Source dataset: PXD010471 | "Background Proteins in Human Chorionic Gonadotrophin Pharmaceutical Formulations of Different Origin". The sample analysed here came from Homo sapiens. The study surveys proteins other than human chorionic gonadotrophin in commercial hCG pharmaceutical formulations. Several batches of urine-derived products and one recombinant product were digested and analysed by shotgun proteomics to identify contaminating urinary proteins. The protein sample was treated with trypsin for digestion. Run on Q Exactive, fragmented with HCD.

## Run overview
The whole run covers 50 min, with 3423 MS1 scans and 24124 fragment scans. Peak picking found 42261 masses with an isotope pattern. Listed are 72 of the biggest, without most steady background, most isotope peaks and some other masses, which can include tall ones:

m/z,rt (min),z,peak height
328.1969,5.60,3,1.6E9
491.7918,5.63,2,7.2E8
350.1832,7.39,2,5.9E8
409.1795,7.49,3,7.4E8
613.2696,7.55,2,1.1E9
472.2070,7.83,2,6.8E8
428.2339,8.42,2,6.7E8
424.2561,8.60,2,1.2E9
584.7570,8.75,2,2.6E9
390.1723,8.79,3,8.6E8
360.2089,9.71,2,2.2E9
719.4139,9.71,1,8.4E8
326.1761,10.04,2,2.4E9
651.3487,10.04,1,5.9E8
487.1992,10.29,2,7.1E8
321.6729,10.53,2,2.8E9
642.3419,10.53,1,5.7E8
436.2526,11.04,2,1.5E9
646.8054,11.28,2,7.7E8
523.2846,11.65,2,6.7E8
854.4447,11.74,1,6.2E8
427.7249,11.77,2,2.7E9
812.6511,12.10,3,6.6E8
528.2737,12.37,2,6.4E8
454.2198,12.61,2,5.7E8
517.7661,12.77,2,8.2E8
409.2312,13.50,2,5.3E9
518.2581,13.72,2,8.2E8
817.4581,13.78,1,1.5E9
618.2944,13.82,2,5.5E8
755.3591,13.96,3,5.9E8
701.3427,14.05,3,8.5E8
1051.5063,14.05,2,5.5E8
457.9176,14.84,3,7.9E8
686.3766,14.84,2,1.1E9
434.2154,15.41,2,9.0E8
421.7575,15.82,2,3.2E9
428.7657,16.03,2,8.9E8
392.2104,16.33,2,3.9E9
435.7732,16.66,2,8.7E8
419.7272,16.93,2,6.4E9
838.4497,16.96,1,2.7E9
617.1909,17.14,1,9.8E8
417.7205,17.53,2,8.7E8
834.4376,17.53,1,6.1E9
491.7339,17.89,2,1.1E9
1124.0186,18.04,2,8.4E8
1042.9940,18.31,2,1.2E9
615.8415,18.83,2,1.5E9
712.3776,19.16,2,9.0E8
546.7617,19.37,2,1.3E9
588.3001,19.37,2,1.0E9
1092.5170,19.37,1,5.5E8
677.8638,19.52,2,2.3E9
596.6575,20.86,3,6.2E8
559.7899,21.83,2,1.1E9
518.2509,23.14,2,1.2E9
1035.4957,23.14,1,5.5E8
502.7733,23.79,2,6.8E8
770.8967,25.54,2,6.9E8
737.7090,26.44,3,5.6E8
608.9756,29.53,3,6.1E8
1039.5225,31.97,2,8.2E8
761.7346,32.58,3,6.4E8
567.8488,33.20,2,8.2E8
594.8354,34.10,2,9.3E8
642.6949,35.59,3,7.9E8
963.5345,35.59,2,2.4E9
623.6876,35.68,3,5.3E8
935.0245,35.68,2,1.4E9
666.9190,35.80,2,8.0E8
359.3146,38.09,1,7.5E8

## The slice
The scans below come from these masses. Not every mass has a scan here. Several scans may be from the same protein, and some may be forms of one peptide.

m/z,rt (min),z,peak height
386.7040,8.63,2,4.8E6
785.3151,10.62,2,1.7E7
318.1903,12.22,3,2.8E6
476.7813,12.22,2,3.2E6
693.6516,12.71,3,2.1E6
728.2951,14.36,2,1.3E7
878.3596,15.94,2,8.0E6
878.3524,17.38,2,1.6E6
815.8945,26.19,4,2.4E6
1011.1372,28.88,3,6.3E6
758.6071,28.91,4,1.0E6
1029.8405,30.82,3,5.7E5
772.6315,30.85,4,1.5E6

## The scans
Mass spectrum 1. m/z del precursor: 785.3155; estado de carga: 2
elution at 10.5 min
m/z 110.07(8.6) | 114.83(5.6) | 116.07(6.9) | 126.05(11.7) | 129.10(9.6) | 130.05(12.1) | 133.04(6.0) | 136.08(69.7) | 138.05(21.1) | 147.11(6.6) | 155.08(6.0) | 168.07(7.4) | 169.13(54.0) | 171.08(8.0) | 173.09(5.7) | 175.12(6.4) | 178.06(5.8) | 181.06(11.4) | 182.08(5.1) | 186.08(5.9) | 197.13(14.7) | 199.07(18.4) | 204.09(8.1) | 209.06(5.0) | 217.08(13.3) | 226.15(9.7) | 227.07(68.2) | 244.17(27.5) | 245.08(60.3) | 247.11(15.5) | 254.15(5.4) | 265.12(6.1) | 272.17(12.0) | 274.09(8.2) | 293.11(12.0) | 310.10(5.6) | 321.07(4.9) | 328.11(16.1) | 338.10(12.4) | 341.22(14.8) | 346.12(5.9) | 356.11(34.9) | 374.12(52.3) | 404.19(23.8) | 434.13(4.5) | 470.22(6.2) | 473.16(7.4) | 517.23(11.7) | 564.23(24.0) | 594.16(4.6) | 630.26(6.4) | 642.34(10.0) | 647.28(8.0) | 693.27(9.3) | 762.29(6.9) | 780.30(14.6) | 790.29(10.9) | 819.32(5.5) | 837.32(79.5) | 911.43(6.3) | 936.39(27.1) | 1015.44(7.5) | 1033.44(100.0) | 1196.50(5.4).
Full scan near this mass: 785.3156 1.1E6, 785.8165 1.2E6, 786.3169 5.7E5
What it could be:
#1 EDEYPVGSEC(cam)C(cam)PK	firm
From: Tumor necrosis factor receptor superfamily member 14 (TNFRSF14, Q92956)
Ion assignments:
| m/z | ion |
|---|---|
| 129.10 | y1-H2O |
| 133.04 | immonium C(cam) |
| 136.08 | immonium Y |
| 147.11 | y1 |
| 169.13 | internal PV-CO |
| 197.13 | internal PV |
| 217.08 | a2 |
| 226.15 | y2-H2O |
| 227.07 | b2-H2O |
| 244.17 | y2 |
| 245.08 | b2 |
| 254.15 | internal PVG |
| 293.11 | internal EY |
| 321.07 | internal C(cam)C(cam) |
| 346.12 | a3 |
| 356.11 | b3-H2O |
| 374.12 | b3 |
| 404.19 | y3 |
| 434.13 | internal GSEC(cam) |
| 470.22 | internal PVGSE |
| 517.23 | y9++ |
| 564.23 | y4 |
| 630.26 | internal PVGSEC(cam) |
| 693.27 | y5 |
| 762.29 | y6-H2O |
| 780.30 | y6 |
| 819.32 | y7-H2O |
| 837.32 | y7 |
| 936.39 | y8 |
| 1033.44 | y9 |
| 1196.50 | y10 |

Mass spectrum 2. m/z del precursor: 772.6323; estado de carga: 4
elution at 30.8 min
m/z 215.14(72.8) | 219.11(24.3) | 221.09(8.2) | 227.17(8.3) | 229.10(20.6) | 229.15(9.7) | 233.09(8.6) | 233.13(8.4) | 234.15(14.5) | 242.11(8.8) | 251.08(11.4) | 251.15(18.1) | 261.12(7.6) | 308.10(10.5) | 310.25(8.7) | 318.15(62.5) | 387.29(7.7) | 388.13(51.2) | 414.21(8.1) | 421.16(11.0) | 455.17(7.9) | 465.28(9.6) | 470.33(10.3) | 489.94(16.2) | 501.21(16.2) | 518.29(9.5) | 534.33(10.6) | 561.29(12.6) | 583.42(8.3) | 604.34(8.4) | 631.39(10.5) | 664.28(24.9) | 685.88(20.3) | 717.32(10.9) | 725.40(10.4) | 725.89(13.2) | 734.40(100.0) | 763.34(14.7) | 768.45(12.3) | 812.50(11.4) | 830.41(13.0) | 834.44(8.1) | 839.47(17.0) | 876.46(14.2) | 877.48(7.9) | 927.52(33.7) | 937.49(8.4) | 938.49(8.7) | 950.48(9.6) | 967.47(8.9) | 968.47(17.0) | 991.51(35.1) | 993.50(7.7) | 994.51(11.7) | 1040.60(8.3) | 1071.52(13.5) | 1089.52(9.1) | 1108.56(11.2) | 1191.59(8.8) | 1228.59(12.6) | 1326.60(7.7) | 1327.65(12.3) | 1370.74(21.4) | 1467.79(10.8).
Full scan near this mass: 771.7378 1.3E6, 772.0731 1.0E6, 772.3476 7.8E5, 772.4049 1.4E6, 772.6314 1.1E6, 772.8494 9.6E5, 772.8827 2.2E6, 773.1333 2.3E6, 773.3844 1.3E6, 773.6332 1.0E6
What it could be:
#1 VKEACGELTGTVCEPCPPGTYIAHLNGLSK	good
From: Tumor necrosis factor receptor superfamily member 14 (TNFRSF14, Q92956)
Ion assignments:
| m/z | ion |
|---|---|
| 234.15 | y2 |
| 489.94 | y14+++ |
| 518.29 | y5 |
| 631.39 | y6 |
| 685.88 | y13++ |
| 717.32 | b7 |
| 725.40 | y14-H2O++ |
| 725.89 | y14-NH3++ |
| 734.40 | y14++ |
| 768.45 | y7 |
| 830.41 | b8 |
| 834.44 | y16++ |
| 839.47 | y8 |
| 1071.52 | b11-H2O |
| 1089.52 | b11 |
| 1370.74 | y13 |
| 1467.79 | y14 |

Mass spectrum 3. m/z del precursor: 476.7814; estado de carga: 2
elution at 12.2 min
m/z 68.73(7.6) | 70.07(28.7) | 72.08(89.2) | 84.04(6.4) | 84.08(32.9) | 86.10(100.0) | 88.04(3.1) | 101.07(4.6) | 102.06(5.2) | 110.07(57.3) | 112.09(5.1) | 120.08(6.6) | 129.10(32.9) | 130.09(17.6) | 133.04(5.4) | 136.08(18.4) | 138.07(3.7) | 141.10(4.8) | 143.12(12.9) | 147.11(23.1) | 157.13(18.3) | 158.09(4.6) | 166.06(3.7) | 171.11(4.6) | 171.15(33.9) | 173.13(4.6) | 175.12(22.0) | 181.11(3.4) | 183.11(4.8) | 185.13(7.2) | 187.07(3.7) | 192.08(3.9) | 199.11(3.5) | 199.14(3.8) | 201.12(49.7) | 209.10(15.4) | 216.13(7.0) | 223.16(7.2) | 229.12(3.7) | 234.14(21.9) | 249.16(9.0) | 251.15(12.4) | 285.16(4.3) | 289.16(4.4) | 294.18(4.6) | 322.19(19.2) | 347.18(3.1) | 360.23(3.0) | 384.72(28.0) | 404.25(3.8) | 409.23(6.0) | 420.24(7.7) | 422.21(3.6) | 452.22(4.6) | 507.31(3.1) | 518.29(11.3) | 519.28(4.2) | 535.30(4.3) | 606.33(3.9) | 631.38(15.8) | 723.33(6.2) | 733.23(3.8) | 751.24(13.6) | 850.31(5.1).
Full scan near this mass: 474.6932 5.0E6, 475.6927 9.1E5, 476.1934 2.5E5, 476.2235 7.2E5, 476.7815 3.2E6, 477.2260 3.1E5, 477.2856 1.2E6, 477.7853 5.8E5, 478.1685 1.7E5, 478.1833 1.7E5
Compared with scan 2, the neutral mass is about 2134.95 Da lighter. Shared peaks include that scan's y2, y5 and y6.
What it could be:
#1 IAHLNGLSK	firm
From: Tumor necrosis factor receptor superfamily member 14 (TNFRSF14, Q92956)
Ion assignments:
| m/z | ion |
|---|---|
| 84.08 | immonium K-NH3 |
| 86.10 | immonium L/I |
| 110.07 | immonium H |
| 129.10 | y1-H2O |
| 130.09 | y1-NH3 |
| 147.11 | y1 |
| 157.13 | a2 |
| 185.13 | b2 |
| 216.13 | y2-H2O |
| 234.14 | y2 |
| 285.16 | internal LNG |
| 322.19 | b3 |
| 384.72 | y7++ |
| 404.25 | y4 |
| 420.24 | y8++ |
| 422.21 | internal HLNG |
| 518.29 | y5 |
| 606.33 | b6 |
| 631.38 | y6 |

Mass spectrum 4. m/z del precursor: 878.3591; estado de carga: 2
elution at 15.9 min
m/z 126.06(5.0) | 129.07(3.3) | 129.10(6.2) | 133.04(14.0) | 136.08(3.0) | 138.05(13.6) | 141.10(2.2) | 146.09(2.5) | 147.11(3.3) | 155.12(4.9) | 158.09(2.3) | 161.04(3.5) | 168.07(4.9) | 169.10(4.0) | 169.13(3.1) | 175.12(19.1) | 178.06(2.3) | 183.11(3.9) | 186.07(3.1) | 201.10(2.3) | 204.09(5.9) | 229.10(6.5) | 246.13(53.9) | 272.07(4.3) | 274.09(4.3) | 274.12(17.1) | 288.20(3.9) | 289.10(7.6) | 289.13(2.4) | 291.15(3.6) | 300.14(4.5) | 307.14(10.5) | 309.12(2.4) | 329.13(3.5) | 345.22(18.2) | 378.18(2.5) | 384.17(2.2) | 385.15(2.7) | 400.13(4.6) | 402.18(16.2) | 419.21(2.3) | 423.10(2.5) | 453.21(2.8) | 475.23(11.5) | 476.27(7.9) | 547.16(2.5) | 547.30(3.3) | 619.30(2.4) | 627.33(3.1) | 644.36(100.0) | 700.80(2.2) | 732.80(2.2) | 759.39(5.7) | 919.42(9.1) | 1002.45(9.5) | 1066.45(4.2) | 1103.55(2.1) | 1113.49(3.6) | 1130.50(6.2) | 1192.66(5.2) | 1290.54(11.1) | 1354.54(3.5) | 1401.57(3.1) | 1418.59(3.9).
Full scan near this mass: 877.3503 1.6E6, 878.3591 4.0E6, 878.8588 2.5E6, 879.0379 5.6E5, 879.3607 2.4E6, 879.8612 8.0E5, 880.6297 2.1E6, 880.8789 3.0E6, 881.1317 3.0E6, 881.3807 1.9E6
What it could be:
#1 C(cam)LQC(cam)QM(ox)C(cam)DPAMGLR	firm
From: Tumor necrosis factor receptor superfamily member 14 (TNFRSF14, Q92956)
Ion assignments:
| m/z | ion |
|---|---|
| 133.04 | a1 |
| 141.10 | internal PA-CO |
| 158.09 | y1-NH3 |
| 169.10 | internal PA |
| 175.12 | y1 |
| 246.13 | a2 |
| 274.12 | b2 |
| 288.20 | y2 |
| 289.10 | internal QC(cam) |
| 300.14 | internal PAM |
| 345.22 | y3 |
| 384.17 | b3-H2O |
| 385.15 | b3-NH3 |
| 402.18 | b3 |
| 423.10 | internal M(ox)C(cam)D |
| 476.27 | y4 |
| 547.30 | y5 |
| 627.33 | y6-NH3 |
| 644.36 | y6 |
| 732.80 | y12-H2O++ |
| 919.42 | y8 |
| 1002.45 | y9-CH4SO |
| 1066.45 | y9 |
| 1130.50 | y10-CH4SO |
| 1290.54 | y11-CH4SO |
| 1354.54 | y11 |
| 1418.59 | y12-CH4SO |

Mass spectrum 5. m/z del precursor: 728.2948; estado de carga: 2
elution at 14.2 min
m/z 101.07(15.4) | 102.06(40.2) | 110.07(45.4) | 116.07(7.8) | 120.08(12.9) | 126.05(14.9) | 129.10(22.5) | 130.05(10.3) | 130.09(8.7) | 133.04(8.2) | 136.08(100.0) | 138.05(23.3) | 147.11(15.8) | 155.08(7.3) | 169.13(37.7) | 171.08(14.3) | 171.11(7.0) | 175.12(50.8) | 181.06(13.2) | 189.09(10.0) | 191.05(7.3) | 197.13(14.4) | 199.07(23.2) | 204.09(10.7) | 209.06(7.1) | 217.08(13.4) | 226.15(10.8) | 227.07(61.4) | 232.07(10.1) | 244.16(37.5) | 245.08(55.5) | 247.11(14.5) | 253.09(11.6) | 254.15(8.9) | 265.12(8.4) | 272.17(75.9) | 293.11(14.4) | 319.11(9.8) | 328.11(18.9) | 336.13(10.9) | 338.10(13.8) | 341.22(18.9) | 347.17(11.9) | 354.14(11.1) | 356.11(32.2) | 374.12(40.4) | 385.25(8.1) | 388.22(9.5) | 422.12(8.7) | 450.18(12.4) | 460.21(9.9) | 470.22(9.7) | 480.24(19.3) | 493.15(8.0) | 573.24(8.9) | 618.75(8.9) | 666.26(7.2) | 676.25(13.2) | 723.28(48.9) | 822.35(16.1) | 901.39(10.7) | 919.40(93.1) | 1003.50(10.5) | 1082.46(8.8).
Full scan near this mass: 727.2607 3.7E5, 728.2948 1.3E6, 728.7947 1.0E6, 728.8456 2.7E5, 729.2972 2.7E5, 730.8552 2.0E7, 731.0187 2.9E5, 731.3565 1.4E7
Relative to scan 1, this peptide measures about 114.04 Da lighter. The peaks in common include scan 1's b2, b3, y1 and y2. Moved by the same mass: that scan's y4 to 450.18, y6 to 666.26, y7 to 723.28, y8 to 822.35, y9 to 919.40.
What it could be:
#1 EDEYPVGSECCPK	firm
From: Tumor necrosis factor receptor superfamily member 14 (TNFRSF14, Q92956)
Ion assignments:
| m/z | ion |
|---|---|
| 102.06 | a1 |
| 129.10 | y1-H2O |
| 130.09 | y1-NH3 |
| 136.08 | immonium Y |
| 147.11 | y1 |
| 169.13 | internal PV-CO |
| 197.13 | internal PV |
| 217.08 | a2 |
| 226.15 | y2-H2O |
| 227.07 | b2-H2O |
| 244.16 | y2 |
| 245.08 | b2 |
| 254.15 | internal PVG |
| 265.12 | internal EY-CO |
| 293.11 | internal EY |
| 347.17 | y3 |
| 356.11 | b3-H2O |
| 374.12 | b3 |
| 450.18 | y4 |
| 460.21 | y9++ |
| 470.22 | internal PVGSE |
| 573.24 | internal PVGSEC |
| 666.26 | y6 |
| 723.28 | y7 |
| 822.35 | y8 |
| 901.39 | y9-H2O |
| 919.40 | y9 |
| 1082.46 | y10 |

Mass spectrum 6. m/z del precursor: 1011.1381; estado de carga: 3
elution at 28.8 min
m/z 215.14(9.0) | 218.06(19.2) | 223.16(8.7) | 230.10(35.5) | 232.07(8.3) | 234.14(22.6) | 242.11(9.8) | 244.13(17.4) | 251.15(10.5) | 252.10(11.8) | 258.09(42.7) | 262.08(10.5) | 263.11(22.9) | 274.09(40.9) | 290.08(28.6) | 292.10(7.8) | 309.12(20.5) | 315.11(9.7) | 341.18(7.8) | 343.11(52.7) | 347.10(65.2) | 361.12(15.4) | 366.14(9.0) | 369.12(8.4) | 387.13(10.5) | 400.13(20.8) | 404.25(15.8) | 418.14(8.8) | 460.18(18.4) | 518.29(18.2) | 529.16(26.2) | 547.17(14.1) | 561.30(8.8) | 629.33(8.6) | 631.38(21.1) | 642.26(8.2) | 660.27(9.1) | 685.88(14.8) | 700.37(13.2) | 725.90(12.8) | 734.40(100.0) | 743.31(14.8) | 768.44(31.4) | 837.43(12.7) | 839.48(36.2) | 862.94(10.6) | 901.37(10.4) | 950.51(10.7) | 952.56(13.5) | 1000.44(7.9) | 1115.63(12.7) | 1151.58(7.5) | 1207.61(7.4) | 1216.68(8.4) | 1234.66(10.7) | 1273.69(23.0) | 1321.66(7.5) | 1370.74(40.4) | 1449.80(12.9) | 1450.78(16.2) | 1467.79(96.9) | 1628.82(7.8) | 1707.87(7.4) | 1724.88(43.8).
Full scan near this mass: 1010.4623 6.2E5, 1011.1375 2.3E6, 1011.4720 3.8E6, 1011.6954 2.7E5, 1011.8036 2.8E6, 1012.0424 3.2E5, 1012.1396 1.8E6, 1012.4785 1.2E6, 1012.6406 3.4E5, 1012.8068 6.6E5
Relative to scan 2, the neutral mass is about 56.11 Da lighter. Shared peaks include that scan's y5, y6, y7, y8, y13, y13++, y14 and y14++.
What it could be:
#1 EAC(cam)GELTGTVC(cam)EPC(cam)PPGTYIAHLNGLSK	firm
From: Tumor necrosis factor receptor superfamily member 14 (TNFRSF14, Q92956)
Ion assignments:
| m/z | ion |
|---|---|
| 215.14 | internal LT |
| 218.06 | internal C(cam)G |
| 223.16 | internal HL-CO |
| 230.10 | internal PC(cam)-CO |
| 232.07 | internal AC(cam) |
| 234.14 | y2 |
| 251.15 | internal HL |
| 258.09 | internal PC(cam) |
| 262.08 | internal C(cam)E-CO |
| 290.08 | internal C(cam)E |
| 343.11 | b3-H2O |
| 347.10 | internal C(cam)GE |
| 361.12 | b3 |
| 369.12 | internal C(cam)EP-H2O |
| 387.13 | internal C(cam)EP |
| 400.13 | b4-H2O |
| 404.25 | y4 |
| 418.14 | b4 |
| 460.18 | internal C(cam)GEL |
| 518.29 | y5 |
| 529.16 | b5-H2O |
| 547.17 | internal C(cam)EPC(cam) |
| 629.33 | internal PPGTYI |
| 631.38 | y6 |
| 642.26 | b6-H2O |
| 660.27 | b6 |
| 685.88 | y13++ |
| 725.90 | y14-NH3++ |
| 734.40 | y14++ |
| 743.31 | b7-H2O |
| 768.44 | y7 |
| 839.48 | y8 |
| 862.94 | y16++ |
| 901.37 | b9-H2O |
| 952.56 | y9 |
| 1000.44 | b10-H2O |
| 1115.63 | y10 |
| 1216.68 | y11 |
| 1273.69 | y12 |
| 1370.74 | y13 |
| 1449.80 | y14-H2O |
| 1450.78 | y14-NH3 |
| 1467.79 | y14 |
| 1707.87 | y16-NH3 |
| 1724.88 | y16 |

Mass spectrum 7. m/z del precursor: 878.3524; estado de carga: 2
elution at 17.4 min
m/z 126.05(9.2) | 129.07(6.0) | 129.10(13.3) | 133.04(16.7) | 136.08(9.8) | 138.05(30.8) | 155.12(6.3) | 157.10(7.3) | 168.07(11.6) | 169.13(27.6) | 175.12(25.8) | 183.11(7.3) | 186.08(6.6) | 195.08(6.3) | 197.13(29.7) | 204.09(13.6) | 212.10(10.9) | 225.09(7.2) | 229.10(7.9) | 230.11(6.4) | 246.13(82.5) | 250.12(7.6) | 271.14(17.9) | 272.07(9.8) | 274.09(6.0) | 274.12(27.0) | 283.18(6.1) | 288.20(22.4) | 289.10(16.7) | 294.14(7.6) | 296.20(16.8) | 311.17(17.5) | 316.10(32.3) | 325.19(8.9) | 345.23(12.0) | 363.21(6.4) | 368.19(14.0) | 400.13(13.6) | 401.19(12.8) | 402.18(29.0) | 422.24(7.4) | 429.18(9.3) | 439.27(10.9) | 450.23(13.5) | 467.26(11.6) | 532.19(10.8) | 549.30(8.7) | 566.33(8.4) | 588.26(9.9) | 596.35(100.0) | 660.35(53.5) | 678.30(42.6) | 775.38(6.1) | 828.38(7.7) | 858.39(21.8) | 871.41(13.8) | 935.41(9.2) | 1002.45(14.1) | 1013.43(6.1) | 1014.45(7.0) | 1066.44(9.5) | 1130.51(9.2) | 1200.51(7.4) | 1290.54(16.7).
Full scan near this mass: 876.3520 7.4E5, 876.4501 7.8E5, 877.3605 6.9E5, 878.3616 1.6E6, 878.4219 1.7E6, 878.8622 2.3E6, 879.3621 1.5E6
The same precursor as scan 4. A modification may sit on another residue here, which would move the fragments between the two sites. The peaks in common include that scan's b2, b3, y1, y2, y3 and y9.
What it could be:
#1 C(cam)LQC(cam)QMC(cam)DPAM(ox)GLR	firm
From: Tumor necrosis factor receptor superfamily member 14 (TNFRSF14, Q92956)
Ion assignments:
| m/z | ion |
|---|---|
| 133.04 | a1 |
| 175.12 | y1 |
| 246.13 | a2 |
| 274.12 | b2 |
| 288.20 | y2 |
| 345.23 | y3 |
| 402.18 | b3 |
| 596.35 | y6-CH4SO |
| 660.35 | y6 |
| 775.38 | y7 |
| 871.41 | y8-CH4SO |
| 935.41 | y8 |
| 1002.45 | y9-CH4SO |
| 1066.44 | y9 |
| 1130.51 | y10-CH4SO |
| 1290.54 | y11-CH4SO |

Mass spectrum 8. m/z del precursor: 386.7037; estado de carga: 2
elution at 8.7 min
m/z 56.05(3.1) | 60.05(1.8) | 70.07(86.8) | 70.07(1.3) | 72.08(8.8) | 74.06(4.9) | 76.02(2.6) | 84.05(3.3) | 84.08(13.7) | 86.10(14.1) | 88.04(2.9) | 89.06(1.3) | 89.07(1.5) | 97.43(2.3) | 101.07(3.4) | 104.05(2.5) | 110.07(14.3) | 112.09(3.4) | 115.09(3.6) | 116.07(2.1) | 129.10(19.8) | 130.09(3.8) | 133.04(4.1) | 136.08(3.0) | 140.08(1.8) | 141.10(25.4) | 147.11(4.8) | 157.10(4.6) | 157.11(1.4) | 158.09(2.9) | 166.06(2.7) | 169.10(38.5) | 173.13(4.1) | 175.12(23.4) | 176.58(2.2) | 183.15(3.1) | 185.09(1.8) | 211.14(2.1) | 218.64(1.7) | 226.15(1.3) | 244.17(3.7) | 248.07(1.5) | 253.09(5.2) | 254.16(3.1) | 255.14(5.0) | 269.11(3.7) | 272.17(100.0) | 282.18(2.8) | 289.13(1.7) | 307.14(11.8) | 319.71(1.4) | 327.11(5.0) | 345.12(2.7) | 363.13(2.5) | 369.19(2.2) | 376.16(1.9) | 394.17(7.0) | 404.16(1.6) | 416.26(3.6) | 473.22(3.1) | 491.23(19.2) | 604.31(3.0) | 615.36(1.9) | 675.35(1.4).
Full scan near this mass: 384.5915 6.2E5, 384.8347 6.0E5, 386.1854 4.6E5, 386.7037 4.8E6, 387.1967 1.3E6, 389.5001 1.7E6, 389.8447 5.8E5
What it could be:
#1 PALPSC(cam)K	firm
From: Tumor necrosis factor receptor superfamily member 14 (TNFRSF14, Q92956)
Ion assignments:
| m/z | ion |
|---|---|
| 60.05 | immonium S |
| 70.07 | immonium P |
| 84.08 | immonium K-NH3 |
| 86.10 | immonium L/I |
| 129.10 | y1-H2O |
| 130.09 | y1-NH3 |
| 133.04 | immonium C(cam) |
| 141.10 | a2 |
| 147.11 | y1 |
| 157.10 | internal PS-CO |
| 169.10 | b2 |
| 183.15 | internal LP-CO |
| 185.09 | internal PS |
| 211.14 | internal LP |
| 248.07 | internal SC(cam) |
| 282.18 | b3 |
| 289.13 | y2-H2O |
| 307.14 | y2 |
| 327.11 | internal PSC(cam)-H2O |
| 345.12 | internal PSC(cam) |
| 376.16 | y3-H2O |
| 394.17 | y3 |
| 473.22 | y4-H2O |
| 491.23 | y4 |
| 604.31 | y5 |
| 675.35 | y6 |

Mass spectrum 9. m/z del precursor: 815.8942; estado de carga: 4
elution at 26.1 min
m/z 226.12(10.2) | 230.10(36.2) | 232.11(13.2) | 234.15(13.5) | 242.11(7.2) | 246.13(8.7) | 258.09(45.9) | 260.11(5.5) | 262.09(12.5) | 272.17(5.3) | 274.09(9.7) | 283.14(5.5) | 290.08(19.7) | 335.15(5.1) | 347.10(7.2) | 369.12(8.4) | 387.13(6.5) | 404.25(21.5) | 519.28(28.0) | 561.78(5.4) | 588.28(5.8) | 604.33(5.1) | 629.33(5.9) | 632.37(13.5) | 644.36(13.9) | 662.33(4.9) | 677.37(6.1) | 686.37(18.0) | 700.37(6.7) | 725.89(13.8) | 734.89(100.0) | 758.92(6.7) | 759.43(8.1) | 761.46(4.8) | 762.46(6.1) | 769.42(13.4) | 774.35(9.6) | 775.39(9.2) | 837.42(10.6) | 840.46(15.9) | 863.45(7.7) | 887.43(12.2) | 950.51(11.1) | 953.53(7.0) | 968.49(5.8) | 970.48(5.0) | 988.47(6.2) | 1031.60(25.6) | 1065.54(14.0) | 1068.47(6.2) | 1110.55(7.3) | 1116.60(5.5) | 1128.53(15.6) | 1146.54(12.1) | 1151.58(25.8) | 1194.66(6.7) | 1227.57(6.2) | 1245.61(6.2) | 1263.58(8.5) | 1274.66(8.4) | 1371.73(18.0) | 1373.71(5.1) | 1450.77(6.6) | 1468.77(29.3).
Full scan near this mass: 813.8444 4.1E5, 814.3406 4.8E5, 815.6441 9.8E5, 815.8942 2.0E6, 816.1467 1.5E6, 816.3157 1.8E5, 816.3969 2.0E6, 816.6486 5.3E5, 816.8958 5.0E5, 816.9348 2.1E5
What it could be:
#1 VKEAC(cam)GELTGTVC(cam)EPC(cam)PPGTYIAHLN(deam)GLSK with an M+1 precursor	good
From: Tumor necrosis factor receptor superfamily member 14 (TNFRSF14, Q92956)
Ion assignments:
| m/z | ion |
|---|---|
| 230.10 | internal PC(cam)-CO |
| 232.11 | internal VC(cam)-CO |
| 234.15 | y2 |
| 258.09 | internal PC(cam) |
| 260.11 | internal VC(cam) |
| 262.09 | internal C(cam)E-CO |
| 290.08 | internal C(cam)E |
| 347.10 | internal C(cam)GE |
| 369.12 | internal C(cam)EP-H2O |
| 387.13 | internal C(cam)EP |
| 404.25 | y4 |
| 519.28 | y5 |
| 588.28 | b5 |
| 629.33 | y12-NH3++ |
| 632.37 | y6 |
| 677.37 | y13-H2O++ |
| 686.37 | y13++ |
| 725.89 | y14-H2O++ |
| 734.89 | y14++ |
| 769.42 | y7 |
| 774.35 | b7 |
| 840.46 | y8 |
| 863.45 | y16++ |
| 887.43 | b8 |
| 953.53 | y9 |
| 970.48 | b9-H2O |
| 988.47 | b9 |
| 1116.60 | y10 |
| 1128.53 | b11-H2O |
| 1146.54 | b11 |
| 1245.61 | b12 |
| 1274.66 | y12 |
| 1371.73 | y13 |
| 1450.77 | y14-H2O |
| 1468.77 | y14 |

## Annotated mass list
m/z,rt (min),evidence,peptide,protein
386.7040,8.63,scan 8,PALPSC(cam)K,TNFRSF14
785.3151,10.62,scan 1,EDEYPVGSEC(cam)C(cam)PK,TNFRSF14
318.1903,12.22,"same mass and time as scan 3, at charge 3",IAHLNGLSK,TNFRSF14
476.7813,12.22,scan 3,IAHLNGLSK,TNFRSF14
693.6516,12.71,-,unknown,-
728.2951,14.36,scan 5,EDEYPVGSECCPK,TNFRSF14
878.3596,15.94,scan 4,C(cam)LQC(cam)QM(ox)C(cam)DPAMGLR,TNFRSF14
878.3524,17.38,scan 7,C(cam)LQC(cam)QMC(cam)DPAM(ox)GLR,TNFRSF14
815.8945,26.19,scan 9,VKEAC(cam)GELTGTVC(cam)EPC(cam)PPGTYIAHLN(deam)GLSK with an M+1 precursor,TNFRSF14
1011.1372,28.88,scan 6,EAC(cam)GELTGTVC(cam)EPC(cam)PPGTYIAHLNGLSK,TNFRSF14
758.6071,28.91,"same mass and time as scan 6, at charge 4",EAC(cam)GELTGTVC(cam)EPC(cam)PPGTYIAHLNGLSK,TNFRSF14
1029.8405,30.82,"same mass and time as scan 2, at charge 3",VKEACGELTGTVCEPCPPGTYIAHLNGLSK,TNFRSF14
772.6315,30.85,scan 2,VKEACGELTGTVCEPCPPGTYIAHLNGLSK,TNFRSF14

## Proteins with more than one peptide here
- Scans 1, 2, 3, 4, 5, 6, 7, 8 and 9: 6 peptides of Tumor necrosis factor receptor superfamily member 14 (TNFRSF14, Q92956). These scans cover residues 37-56 and 63-106 of its 283 residues.